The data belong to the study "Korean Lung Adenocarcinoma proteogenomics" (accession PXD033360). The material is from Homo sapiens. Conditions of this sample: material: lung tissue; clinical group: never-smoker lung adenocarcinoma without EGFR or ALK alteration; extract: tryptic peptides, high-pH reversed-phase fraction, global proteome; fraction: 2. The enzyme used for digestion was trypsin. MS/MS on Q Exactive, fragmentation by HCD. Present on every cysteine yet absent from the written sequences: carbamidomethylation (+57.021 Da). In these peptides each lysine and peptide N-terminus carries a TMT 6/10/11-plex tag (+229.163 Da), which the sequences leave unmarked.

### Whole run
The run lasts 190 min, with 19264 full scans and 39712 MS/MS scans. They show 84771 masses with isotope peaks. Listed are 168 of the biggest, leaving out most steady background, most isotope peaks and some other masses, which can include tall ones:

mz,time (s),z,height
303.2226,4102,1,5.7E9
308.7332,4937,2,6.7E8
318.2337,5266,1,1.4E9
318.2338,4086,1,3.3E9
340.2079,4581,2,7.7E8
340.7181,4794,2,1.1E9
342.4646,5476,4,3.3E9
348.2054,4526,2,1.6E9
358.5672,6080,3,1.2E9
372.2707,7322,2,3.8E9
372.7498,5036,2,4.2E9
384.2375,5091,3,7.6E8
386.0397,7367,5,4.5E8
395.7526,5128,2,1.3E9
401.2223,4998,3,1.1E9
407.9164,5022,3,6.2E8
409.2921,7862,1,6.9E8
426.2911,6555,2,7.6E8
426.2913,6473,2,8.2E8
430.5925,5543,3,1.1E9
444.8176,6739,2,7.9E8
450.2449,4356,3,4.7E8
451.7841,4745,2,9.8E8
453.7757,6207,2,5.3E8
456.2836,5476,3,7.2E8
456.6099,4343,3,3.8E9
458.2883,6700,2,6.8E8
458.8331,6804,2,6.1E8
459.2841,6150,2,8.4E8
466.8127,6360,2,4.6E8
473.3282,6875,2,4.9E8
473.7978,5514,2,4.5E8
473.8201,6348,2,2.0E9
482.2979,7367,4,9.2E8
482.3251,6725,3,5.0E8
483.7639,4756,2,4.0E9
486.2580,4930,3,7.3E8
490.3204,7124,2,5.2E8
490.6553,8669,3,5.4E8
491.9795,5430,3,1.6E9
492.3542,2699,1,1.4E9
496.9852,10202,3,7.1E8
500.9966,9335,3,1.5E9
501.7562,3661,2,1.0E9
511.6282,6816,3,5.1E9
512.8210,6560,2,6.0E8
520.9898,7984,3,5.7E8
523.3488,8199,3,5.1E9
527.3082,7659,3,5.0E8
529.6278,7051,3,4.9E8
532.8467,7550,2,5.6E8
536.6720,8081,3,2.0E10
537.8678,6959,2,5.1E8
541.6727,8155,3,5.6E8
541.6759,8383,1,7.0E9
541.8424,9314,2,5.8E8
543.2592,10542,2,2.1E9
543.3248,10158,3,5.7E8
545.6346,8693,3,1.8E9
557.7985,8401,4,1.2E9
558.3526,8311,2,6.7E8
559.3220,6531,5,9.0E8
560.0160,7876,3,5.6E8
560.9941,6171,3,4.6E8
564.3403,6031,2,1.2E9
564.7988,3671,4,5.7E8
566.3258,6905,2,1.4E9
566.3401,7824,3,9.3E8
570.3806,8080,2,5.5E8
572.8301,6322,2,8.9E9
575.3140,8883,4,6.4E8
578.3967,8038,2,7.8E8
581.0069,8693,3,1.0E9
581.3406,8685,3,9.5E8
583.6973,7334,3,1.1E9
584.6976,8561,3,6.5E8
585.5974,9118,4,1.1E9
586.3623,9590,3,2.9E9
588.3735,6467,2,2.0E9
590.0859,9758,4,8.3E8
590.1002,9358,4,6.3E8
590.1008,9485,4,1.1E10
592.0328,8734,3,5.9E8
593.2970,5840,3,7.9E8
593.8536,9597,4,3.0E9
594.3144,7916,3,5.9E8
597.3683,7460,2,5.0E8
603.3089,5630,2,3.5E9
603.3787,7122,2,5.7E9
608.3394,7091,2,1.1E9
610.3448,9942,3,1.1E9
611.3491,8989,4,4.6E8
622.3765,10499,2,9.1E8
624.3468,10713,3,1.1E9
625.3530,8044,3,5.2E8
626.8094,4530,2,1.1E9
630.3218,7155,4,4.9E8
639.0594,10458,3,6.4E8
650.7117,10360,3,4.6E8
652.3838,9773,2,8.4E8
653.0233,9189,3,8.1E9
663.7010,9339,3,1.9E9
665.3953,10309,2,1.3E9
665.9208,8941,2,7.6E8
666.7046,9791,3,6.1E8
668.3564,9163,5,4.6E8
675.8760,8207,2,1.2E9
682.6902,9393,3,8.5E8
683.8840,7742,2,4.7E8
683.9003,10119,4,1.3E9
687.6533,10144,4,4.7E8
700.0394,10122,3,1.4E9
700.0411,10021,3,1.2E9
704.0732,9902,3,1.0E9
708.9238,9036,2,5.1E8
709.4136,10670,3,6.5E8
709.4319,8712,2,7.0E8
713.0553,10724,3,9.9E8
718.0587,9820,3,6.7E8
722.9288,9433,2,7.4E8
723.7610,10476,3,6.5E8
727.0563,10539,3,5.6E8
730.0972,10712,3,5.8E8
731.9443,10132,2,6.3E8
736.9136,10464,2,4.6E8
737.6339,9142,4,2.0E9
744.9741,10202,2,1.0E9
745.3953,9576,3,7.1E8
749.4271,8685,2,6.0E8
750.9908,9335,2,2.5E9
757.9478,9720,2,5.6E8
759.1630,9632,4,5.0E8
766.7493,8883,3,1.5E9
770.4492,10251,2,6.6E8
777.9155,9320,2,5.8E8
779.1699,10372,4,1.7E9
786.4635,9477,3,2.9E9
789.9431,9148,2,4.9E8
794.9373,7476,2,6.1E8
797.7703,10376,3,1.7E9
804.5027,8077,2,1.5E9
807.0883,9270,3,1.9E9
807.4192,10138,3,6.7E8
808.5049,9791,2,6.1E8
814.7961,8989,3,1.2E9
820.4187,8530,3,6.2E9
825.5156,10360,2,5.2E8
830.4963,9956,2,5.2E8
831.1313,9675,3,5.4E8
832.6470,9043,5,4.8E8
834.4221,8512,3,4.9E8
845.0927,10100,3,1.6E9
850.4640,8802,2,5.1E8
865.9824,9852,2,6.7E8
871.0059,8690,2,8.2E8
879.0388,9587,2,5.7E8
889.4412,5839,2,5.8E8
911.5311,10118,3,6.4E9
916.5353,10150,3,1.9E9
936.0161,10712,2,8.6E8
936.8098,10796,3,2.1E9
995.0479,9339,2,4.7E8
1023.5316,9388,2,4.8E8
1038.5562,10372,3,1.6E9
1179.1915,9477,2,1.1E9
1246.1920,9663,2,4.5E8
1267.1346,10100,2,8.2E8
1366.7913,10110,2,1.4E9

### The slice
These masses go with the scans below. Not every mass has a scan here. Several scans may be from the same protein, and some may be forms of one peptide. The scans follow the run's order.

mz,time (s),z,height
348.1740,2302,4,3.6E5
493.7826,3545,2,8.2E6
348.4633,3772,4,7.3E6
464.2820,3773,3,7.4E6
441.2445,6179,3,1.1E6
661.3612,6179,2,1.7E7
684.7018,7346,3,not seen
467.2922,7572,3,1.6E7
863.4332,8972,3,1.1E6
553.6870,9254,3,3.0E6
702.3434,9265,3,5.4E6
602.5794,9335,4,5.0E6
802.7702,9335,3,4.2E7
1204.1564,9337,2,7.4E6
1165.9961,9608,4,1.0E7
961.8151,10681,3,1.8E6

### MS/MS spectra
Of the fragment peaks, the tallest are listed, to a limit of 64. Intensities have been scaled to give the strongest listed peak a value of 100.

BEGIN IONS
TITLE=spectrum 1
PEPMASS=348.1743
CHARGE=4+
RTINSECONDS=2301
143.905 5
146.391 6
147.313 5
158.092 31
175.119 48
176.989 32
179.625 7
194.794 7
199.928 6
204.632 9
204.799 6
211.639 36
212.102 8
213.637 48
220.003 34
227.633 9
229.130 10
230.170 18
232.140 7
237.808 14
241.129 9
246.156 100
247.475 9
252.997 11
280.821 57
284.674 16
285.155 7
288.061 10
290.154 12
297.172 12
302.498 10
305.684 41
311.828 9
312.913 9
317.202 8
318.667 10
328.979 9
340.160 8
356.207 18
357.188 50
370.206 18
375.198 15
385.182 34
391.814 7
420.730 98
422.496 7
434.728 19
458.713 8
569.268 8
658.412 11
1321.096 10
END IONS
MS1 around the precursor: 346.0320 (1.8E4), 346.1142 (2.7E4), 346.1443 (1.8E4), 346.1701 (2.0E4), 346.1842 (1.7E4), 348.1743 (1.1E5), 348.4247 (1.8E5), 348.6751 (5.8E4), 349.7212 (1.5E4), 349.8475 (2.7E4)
Best match: SHREEM(ox)EAR
Match probability: 99%
From: Isoform 2 of Core-binding factor subunit beta (CBFB, Q13951-2)
Labelled peaks:
mz,ion
158.09,y1-NH3+
175.12,y1+
227.63,b2++
229.13,y2-NH3+
230.17,tag ion
246.16,y2+
290.15,b5+++
297.17,b3-NH3++
305.68,b3++
317.20,b1+
357.19,y3-H2O+
370.21,b4++
375.20,y3+
434.73,b5++

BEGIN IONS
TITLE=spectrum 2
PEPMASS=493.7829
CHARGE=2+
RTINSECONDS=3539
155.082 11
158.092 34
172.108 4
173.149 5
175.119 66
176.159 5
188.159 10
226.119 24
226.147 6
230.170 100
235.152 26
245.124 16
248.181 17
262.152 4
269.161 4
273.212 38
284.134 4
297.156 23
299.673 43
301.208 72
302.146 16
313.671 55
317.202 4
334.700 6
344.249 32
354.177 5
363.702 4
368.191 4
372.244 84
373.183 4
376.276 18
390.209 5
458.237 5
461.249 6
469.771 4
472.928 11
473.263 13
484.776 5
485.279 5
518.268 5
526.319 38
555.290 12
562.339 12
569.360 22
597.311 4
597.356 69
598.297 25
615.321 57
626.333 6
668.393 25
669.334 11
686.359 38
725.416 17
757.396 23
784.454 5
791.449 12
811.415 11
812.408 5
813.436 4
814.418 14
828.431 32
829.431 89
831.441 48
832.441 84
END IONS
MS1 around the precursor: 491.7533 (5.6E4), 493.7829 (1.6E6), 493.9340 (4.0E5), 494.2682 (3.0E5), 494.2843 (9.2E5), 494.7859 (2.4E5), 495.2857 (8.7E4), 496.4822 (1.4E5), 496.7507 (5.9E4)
Best match: AAPGAAGSR
Match probability: 99%
From: Histone H1.10 (H1-10, Q92522)
Labelled peaks:
mz,ion
155.08,PG internal
158.09,y1-NH3+
175.12,y1+
226.12,APG internal
230.17,tag ion
245.12,y2-NH3+
262.15,y2+
273.21,a1+
297.16,APGA internal
301.21,b1+
302.15,y3-NH3+
344.25,a2+
354.18,PGAAG internal
372.24,b2+
373.18,y4-NH3+
390.21,y4+
461.25,y5+
484.78,parent-H2O++
485.28,parent-H2O++ iso1
518.27,y6+
526.32,b4+
569.36,a5+
597.31,y7-H2O+
597.36,b5+
598.30,y7-NH3+
615.32,y7+
668.39,b6+
669.33,y8-NH3+
686.36,y8+
725.42,b7+

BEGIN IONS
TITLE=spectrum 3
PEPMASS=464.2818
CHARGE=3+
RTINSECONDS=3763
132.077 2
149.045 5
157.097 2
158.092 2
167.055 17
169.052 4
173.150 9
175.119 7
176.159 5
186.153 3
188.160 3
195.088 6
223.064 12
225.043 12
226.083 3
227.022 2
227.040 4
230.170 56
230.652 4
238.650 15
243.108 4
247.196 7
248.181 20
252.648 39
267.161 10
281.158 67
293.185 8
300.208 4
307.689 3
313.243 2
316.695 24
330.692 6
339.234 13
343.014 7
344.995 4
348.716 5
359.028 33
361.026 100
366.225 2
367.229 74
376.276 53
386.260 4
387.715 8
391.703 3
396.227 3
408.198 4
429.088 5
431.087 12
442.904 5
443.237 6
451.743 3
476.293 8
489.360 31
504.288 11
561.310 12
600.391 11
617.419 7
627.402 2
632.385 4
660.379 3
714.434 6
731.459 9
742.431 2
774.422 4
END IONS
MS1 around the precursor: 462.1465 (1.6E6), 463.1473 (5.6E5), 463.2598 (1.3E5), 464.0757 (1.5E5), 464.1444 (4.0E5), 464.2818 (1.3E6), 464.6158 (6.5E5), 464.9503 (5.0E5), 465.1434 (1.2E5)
Best match: HHGVNQLK
Match probability: 99%
From: Large ribosomal subunit protein eL15 (RPL15, P61313)
Labelled peaks:
mz,ion
157.10,GV internal
195.09,HG internal
230.17,tag ion
243.11,NQ internal
252.65,b2++
281.16,b3++
330.69,b4++
339.23,a1+
367.23,b1+
376.28,y1+
387.72,b5++
408.20,HGVN internal
451.74,b6++
476.29,a2+
489.36,y2+
504.29,b2+
561.31,b3+
600.39,y3-NH3+
617.42,y3+
632.39,a4+
660.38,b4+
714.43,y4-NH3+
731.46,y4+
774.42,b5+

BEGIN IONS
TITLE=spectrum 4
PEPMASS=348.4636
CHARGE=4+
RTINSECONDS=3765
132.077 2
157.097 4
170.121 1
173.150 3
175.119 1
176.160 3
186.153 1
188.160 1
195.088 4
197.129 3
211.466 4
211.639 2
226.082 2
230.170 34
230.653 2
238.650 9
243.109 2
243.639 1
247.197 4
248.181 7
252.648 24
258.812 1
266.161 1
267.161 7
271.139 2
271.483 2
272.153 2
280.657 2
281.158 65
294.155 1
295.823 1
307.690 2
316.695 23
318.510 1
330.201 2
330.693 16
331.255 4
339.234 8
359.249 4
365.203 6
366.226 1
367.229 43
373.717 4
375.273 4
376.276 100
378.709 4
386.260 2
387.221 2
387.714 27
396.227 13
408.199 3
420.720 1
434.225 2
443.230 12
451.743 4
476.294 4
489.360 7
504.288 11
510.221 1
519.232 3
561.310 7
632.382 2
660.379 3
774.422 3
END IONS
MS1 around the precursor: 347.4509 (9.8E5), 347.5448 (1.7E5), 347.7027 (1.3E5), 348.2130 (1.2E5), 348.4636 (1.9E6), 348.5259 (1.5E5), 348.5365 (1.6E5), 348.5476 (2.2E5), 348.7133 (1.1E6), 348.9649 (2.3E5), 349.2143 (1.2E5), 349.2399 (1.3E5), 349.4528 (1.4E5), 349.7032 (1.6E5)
Same neutral mass as scan 3, in a different charge state and at about the same time. Shared peaks include that scan's b3++, b4+, b4++, b5+, b5++, b6++, y1+ and y2+.
Best match: HHGVNQLK
Match probability: 99%
From: Large ribosomal subunit protein eL15 (RPL15, P61313)
Labelled peaks:
mz,ion
157.10,GV internal
195.09,HG internal
230.17,tag ion
243.11,NQ internal
252.65,b2++
258.81,b5+++
271.14,GVN internal
272.15,b3-H2O++
281.16,b3++
294.16,HGV internal
330.69,b4++
339.23,a1+
359.25,y1-NH3+
367.23,b1+
376.28,y1+
378.71,b5-H2O++
387.71,b5++
408.20,HGVN internal
443.23,b6-NH3++
451.74,b6++
476.29,a2+
489.36,y2+
504.29,b2+
561.31,b3+
632.38,a4+
660.38,b4+
774.42,b5+

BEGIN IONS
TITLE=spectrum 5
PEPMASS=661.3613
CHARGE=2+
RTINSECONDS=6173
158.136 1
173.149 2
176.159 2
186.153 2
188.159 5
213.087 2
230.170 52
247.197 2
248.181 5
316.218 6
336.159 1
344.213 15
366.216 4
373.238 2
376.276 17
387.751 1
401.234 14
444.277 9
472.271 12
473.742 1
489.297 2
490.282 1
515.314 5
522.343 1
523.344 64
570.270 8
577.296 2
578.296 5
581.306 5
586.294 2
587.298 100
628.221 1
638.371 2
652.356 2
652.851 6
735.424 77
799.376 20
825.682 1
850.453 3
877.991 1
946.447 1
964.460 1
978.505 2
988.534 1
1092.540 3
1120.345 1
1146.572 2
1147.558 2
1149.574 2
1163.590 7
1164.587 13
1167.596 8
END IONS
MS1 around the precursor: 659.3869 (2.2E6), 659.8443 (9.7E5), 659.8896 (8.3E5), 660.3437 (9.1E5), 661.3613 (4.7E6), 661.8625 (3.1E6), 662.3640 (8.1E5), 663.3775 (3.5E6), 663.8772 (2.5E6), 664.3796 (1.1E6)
Best match: NGADPDFK
Match probability: 99%
From: Protein diaphanous homolog 1 (DIAPH1, O60610)
Labelled peaks:
mz,ion
213.09,DP internal
230.17,tag ion
316.22,a1+
344.21,b1+
373.24,a2+
376.28,y1+
401.23,b2+
444.28,a3+
472.27,b3+
523.34,y2+
570.27,b4-NH3+
587.30,b4+
638.37,y3+
652.36,parent-H2O++
652.85,parent-NH3++
735.42,y4+
799.38,b6+
850.45,y5+
946.45,b7+
978.51,y7+

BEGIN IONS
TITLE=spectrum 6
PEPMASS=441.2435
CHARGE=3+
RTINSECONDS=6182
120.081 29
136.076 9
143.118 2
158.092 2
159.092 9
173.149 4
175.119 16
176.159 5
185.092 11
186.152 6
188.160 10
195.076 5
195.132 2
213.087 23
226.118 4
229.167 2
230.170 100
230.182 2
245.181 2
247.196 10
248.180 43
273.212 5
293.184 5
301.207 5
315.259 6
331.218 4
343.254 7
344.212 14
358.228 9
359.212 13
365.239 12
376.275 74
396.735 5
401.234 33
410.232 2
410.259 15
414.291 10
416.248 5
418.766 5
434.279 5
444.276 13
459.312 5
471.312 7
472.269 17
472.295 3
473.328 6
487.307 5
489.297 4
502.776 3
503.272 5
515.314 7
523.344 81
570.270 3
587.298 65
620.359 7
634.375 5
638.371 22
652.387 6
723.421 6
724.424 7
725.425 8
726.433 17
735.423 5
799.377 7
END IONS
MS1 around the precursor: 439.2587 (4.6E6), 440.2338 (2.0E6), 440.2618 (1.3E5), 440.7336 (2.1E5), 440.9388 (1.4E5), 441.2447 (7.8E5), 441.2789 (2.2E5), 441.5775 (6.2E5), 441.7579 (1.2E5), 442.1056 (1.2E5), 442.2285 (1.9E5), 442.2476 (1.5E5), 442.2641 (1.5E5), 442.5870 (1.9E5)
The same neutral mass as scan 5, at another charge and at about the same time. Shared peaks include that scan's b2+, b3+, b4+, b6+, y1+, y2+, y3+ and y4+.
Best match: NGADPDFK
Match probability: 99%
From: Protein diaphanous homolog 1 (DIAPH1, O60610)
Labelled peaks:
mz,ion
120.08,Imm-F
185.09,DP-CO internal
213.09,DP internal
230.17,tag ion
344.21,b1+
359.21,y4-H2O++
376.28,y1+
401.23,b2+
444.28,a3+
472.27,b3+
523.34,y2+
570.27,b4-NH3+
587.30,b4+
620.36,y3-H2O+
638.37,y3+
735.42,y4+
799.38,b6+

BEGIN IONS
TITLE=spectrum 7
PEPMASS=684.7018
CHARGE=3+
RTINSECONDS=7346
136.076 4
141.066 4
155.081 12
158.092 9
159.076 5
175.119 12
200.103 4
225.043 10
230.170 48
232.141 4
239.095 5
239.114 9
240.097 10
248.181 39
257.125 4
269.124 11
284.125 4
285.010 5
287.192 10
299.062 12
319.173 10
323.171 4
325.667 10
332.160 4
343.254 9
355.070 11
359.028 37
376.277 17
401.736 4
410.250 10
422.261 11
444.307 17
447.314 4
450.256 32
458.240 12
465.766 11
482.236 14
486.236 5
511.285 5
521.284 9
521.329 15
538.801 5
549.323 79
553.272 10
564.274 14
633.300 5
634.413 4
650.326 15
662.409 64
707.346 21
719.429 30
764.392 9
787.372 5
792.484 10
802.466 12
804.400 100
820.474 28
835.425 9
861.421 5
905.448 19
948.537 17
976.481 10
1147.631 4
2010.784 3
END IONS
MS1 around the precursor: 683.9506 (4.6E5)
Best match: GYVIGTQQATPGPAYSGR
Match probability: 90%
From: Cell adhesion molecule CEACAM5 (CEACAM5, P06731) (or a close relative)
Labelled peaks:
mz,ion
136.08,Imm-Y
141.07,GT-H2O internal
155.08,PG internal
158.09,y1-NH3+
159.08,GT internal
175.12,y1+
200.10,QA internal
230.17,tag ion
232.14,y2+
257.13,QQ internal
287.19,b1+
319.17,y3+
323.17,PGPA internal
325.67,y6++
332.16,PAY internal
422.26,a2+
450.26,b2+
482.24,y4+
486.24,PGPAY internal
521.33,a3+
549.32,b3+
553.27,y5+
633.30,y6-NH3+
634.41,a4+
650.33,y6+
662.41,b4+
707.35,y7+
719.43,b5+
787.37,y8-NH3+
792.48,a6+
802.47,b6-H2O+
804.40,y8+
820.47,b6+
905.45,y9+
948.54,b7+
976.48,y10+
1147.63,b9+

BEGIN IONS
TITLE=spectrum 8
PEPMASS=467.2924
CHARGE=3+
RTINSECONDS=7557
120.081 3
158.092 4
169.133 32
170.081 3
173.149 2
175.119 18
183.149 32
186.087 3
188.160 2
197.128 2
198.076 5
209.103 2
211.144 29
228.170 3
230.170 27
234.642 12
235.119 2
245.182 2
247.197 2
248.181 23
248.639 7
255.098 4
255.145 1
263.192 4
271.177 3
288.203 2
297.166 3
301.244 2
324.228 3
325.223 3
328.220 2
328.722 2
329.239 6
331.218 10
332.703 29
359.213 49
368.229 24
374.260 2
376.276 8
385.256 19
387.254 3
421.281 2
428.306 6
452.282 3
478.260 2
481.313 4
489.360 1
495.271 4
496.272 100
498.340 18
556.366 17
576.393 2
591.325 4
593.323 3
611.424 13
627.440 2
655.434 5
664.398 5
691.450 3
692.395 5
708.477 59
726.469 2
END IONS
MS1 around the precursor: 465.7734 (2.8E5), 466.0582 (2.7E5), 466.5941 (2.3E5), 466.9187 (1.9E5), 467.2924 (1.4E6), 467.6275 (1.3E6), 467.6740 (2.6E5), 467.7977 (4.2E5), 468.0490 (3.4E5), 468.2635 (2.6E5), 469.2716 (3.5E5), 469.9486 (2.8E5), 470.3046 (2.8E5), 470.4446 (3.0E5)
Best match: EHPVPLLPIR
Match probability: 99%
From: Hematopoietic lineage cell-specific protein (HCLS1, P14317)
Labelled peaks:
mz,ion
158.09,y1-NH3+
169.13,PV-CO internal
175.12,y1+
183.15,PL-CO internal
197.13,PV internal
211.14,PL internal
230.17,tag ion
235.12,HP internal
248.64,b2++
271.18,y2-NH3+
288.20,y2+
297.17,b3++
324.23,PLL internal
331.22,a1+
359.21,b1+
368.23,y3-NH3+
385.26,y3+
421.28,PLLP internal
478.26,b2-H2O+
481.31,y4-NH3+
496.27,b2+
498.34,y4+
593.32,b3+
611.42,y5+
664.40,a4+
691.45,y6-NH3+
692.40,b4+
708.48,y6+

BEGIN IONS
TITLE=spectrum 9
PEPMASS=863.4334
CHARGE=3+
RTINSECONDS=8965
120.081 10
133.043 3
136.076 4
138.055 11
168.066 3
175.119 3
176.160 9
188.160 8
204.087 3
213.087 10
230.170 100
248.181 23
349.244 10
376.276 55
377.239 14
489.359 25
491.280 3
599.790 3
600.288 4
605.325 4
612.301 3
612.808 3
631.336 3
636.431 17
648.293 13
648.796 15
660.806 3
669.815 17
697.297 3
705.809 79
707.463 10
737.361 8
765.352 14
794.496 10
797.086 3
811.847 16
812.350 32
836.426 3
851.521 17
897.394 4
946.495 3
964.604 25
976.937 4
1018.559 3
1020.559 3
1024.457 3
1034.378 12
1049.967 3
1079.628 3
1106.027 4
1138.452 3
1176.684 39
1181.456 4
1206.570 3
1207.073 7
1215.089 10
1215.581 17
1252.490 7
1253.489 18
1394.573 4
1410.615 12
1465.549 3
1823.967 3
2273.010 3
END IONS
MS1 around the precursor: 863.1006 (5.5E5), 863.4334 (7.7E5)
Best match: FGGNCVCRDDPDLGSAFLK isolated at M+2
Match probability: 99%
From: Arf-GAP with SH3 domain, ANK repeat and PH domain-containing protein 2 (ASAP2, O43150)
Labelled peaks:
mz,ion
120.08,Imm-F
133.04,Imm-C(cam)
213.09,DP internal
230.17,tag ion
349.24,a1+
376.28,y1+
377.24,b1+
489.36,y2+
491.28,b3+
605.33,b4+
636.43,y3+
648.29,b9++
648.80,b9++ iso1
697.30,b10-NH3++
705.81,b10++
707.46,y4+
737.36,a5+
765.35,b5+
794.50,y5+
811.85,b12++
812.35,b12++ iso1
851.52,y6+
964.60,y7+
1024.46,b7+
1079.63,y8+
1176.68,y9+
1410.62,b10+

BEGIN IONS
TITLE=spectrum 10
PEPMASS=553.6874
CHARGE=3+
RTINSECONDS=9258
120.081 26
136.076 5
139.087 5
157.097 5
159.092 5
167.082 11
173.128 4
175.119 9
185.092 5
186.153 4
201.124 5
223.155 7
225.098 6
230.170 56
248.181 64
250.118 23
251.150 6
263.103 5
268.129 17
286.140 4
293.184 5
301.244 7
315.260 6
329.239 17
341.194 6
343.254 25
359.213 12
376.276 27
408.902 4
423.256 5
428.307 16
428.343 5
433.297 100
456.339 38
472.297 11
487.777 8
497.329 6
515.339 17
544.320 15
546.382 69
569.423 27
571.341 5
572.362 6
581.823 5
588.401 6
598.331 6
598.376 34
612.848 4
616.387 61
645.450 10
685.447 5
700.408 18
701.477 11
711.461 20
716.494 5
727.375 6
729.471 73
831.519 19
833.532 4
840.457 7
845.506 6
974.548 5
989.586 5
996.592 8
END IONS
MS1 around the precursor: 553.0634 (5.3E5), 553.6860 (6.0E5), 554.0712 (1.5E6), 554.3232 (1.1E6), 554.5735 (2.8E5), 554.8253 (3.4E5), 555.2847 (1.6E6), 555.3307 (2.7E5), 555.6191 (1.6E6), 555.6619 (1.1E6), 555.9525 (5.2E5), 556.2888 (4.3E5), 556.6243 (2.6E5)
Best match: VVSTLPSTVLGK
Match probability: 99%
From: Glucocorticoid modulatory element-binding protein 2 (GMEB2, Q9UKD1)
Labelled peaks:
mz,ion
157.10,PS-CO internal
167.08,PS-H2O internal
173.13,TV-CO internal
185.09,PS internal
201.12,TV internal
230.17,tag ion
268.13,PST-H2O internal
286.14,PST internal
301.24,a1+
329.24,b1+
376.28,y1+
428.31,b2+
433.30,y2+
497.33,b3-H2O+
515.34,b3+
546.38,y3+
598.38,b4-H2O+
616.39,b4+
645.45,y4+
701.48,a5+
711.46,b5-H2O+
729.47,b5+
833.53,y6+
996.59,b8-H2O+

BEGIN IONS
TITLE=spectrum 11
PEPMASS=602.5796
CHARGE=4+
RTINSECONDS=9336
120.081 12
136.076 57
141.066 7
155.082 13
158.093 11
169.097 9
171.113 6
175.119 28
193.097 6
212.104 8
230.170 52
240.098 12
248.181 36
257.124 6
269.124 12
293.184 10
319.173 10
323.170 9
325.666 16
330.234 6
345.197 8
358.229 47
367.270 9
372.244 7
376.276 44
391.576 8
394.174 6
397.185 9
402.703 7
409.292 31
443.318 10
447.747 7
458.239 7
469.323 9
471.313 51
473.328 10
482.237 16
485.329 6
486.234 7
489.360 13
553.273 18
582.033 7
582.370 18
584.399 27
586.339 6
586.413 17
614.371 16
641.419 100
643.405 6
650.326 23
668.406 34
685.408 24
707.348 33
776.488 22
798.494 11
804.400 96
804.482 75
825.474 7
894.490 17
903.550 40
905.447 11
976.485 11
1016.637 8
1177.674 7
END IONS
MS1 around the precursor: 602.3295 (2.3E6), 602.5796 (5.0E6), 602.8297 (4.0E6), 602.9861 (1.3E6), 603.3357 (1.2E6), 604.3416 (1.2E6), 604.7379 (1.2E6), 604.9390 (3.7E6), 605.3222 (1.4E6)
Best match: QIIGYVIGTQQATPGPAYSGR isolated at M+1
Match probability: 98%
From: Cell adhesion molecule CEACAM5 (CEACAM5, P06731)
Labelled peaks:
mz,ion
136.08,Imm-Y
155.08,PG internal
158.09,y1-NH3+
169.10,PA internal
171.11,IG internal
175.12,y1+
230.17,tag ion
257.12,QQ internal
319.17,y3+
323.17,PGPA internal
325.67,y6++
330.23,a1+
358.23,b1+
402.70,y8++
443.32,a2+
471.31,b2+
482.24,y4+
486.23,PGPAY internal
553.27,y5+
584.40,b3+
641.42,b4+
650.33,y6+
707.35,y7+
776.49,a5+
804.40,y8+
804.48,b5+
903.55,b6+
905.45,y9+
976.49,y10+
1016.64,b7+

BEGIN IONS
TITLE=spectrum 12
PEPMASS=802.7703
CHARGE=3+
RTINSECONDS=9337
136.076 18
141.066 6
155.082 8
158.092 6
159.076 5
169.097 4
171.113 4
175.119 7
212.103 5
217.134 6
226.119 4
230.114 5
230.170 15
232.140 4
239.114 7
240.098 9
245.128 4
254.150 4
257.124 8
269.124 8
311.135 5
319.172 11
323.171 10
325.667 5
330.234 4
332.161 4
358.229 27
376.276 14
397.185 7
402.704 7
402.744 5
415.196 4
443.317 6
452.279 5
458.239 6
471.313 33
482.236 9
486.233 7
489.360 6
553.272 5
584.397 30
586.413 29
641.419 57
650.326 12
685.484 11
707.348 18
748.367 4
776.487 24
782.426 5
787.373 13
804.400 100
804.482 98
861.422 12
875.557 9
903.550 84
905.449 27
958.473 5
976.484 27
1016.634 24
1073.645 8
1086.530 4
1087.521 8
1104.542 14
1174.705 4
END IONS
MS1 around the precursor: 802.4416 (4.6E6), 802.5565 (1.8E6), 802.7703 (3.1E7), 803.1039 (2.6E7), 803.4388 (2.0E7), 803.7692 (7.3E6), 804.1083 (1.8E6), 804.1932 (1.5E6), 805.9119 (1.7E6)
Compared with scan 7, this peptide measures about 354.21 Da heavier. Shared peaks include that scan's y4+, y5+, y6+, y6++, y7+, y8+, y9+ and y10+. Moved by the same mass: scan 7's b4+ to 1016.63 (b7+ here), b6+ to 1174.71 (b9+ here).
Best match: QIIGYVIGTQQATPGPAYSGR
Match probability: 99%
From: Cell adhesion molecule CEACAM5 (CEACAM5, P06731)
Labelled peaks:
mz,ion
136.08,Imm-Y
141.07,GT-H2O internal
155.08,PG internal
158.09,y1-NH3+
159.08,GT internal
169.10,PA internal
171.11,IG internal
175.12,y1+
212.10,TQ-H2O internal
226.12,GPA internal
230.11,TQ internal
230.17,tag ion
232.14,y2+
257.12,QQ internal
319.17,y3+
323.17,PGPA internal
325.67,y6++
330.23,a1+
332.16,PAY internal
358.23,b1+
402.70,y8++
415.20,GTQQ internal
443.32,a2+
471.31,b2+
482.24,y4+
486.23,PGPAY internal
553.27,y5+
584.40,b3+
641.42,b4+
650.33,y6+
707.35,y7+
776.49,a5+
787.37,y8-NH3+
804.40,y8+
804.48,b5+
875.56,a6+
903.55,b6+
905.45,y9+
958.47,y10-H2O+
976.48,y10+
1016.63,b7+
1086.53,y11-H2O+
1087.52,y11-NH3+
1104.54,y11+
1174.71,b9+

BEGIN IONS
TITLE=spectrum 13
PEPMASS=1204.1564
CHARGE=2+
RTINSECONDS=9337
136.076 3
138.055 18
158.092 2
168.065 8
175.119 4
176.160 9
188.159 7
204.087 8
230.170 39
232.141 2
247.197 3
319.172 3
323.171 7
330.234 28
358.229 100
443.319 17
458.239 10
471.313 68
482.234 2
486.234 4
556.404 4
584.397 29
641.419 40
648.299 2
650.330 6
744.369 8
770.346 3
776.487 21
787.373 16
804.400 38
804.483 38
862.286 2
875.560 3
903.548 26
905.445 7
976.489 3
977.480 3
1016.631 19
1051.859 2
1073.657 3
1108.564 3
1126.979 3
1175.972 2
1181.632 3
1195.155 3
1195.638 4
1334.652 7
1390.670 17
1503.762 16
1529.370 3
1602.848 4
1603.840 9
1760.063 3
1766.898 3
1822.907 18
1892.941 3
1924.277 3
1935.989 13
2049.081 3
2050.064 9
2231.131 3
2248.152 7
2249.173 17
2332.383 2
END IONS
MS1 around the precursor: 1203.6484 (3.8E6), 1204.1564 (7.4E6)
Best match: QIIGYVIGTQQATPGPAYSGR isolated at M+1
Match probability: 99%
From: Cell adhesion molecule CEACAM5 (CEACAM5, P06731)
Labelled peaks:
mz,ion
136.08,Imm-Y
158.09,y1-NH3+
175.12,y1+
230.17,tag ion
232.14,y2+
319.17,y3+
323.17,PGPA internal
330.23,a1+
358.23,b1+
443.32,a2+
471.31,b2+
482.23,y4+
486.23,PGPAY internal
556.40,a3+
584.40,b3+
641.42,b4+
650.33,y6+
776.49,a5+
787.37,y8-NH3+
804.40,y8+
804.48,b5+
875.56,a6+
903.55,b6+
905.45,y9+
976.49,y10+
1016.63,b7+
1073.66,b8+
1390.67,y14+
1503.76,y15+
1822.91,y18+
1935.99,y19+
2049.08,y20+

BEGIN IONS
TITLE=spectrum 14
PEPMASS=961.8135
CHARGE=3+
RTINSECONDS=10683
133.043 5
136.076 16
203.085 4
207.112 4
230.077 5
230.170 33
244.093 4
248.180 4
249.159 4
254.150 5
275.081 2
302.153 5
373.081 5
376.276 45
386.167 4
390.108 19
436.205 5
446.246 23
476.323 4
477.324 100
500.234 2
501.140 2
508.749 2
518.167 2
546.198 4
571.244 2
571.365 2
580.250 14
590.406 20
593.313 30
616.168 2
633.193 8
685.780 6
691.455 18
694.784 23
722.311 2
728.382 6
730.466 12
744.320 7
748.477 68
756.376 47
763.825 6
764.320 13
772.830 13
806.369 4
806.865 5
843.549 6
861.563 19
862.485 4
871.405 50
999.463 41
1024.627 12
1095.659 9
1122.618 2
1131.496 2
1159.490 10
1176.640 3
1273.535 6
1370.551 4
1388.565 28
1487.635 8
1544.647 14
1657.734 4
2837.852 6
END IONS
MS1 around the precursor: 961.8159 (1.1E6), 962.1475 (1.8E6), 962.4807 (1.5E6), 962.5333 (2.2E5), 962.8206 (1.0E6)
Best match: TDFYDQCNDVGLMAYLGTITK
Match probability: 99%
From: COP9 signalosome complex subunit 6 (COPS6, Q7L5N1)
Labelled peaks:
mz,ion
133.04,Imm-C(cam)
136.08,Imm-Y
203.09,MA internal
230.08,ND internal
230.17,tag ion
244.09,DQ internal
275.08,CN internal
302.15,GLM internal
376.28,y1+
386.17,NDVG internal
390.11,CND internal
446.25,b2+
477.32,y2+
518.17,DQCN internal
590.41,y3+
593.31,b3+
691.46,y4+
728.38,a4+
730.47,y5-H2O+
748.48,y5+
756.38,b4+
843.55,y6-H2O+
861.56,y6+
871.41,b5+
999.46,b6+
1024.63,y7+
1095.66,y8+
1131.50,a7+
1159.49,b7+
1273.54,b8+
1370.55,b9-H2O+
1388.57,b9+
1487.64,b10+
1544.65,b11+
1657.73,b12+

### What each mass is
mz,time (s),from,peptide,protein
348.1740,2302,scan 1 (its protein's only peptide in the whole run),SHREEM(ox)EAR,CBFB (rests on one peptide)
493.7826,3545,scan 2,AAPGAAGSR,H1-10
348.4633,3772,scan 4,HHGVNQLK,RPL15
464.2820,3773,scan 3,HHGVNQLK,RPL15
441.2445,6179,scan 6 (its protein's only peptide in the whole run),NGADPDFK,DIAPH1 (rests on one peptide)
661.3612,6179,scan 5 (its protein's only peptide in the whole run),NGADPDFK,DIAPH1 (rests on one peptide)
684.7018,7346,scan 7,GYVIGTQQATPGPAYSGR,CEACAM5 (or a close relative)
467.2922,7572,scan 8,EHPVPLLPIR,HCLS1
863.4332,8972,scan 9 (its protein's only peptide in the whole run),FGGNCVCRDDPDLGSAFLK isolated at M+2,ASAP2 (rests on one peptide)
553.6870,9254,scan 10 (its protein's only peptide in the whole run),VVSTLPSTVLGK,GMEB2 (rests on one peptide)
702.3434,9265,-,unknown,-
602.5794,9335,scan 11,QIIGYVIGTQQATPGPAYSGR isolated at M+1,CEACAM5
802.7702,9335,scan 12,QIIGYVIGTQQATPGPAYSGR,CEACAM5
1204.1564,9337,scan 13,QIIGYVIGTQQATPGPAYSGR isolated at M+1,CEACAM5
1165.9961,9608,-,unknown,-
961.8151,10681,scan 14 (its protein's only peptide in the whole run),TDFYDQCNDVGLMAYLGTITK,COPS6 (rests on one peptide)

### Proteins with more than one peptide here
- Scans 7, 11, 12 and 13: 2 peptides of Cell adhesion molecule CEACAM5 (CEACAM5, P06731). These scans cover residues 78-98 of its 702 residues. 1 of the peptides could also come from a close relative.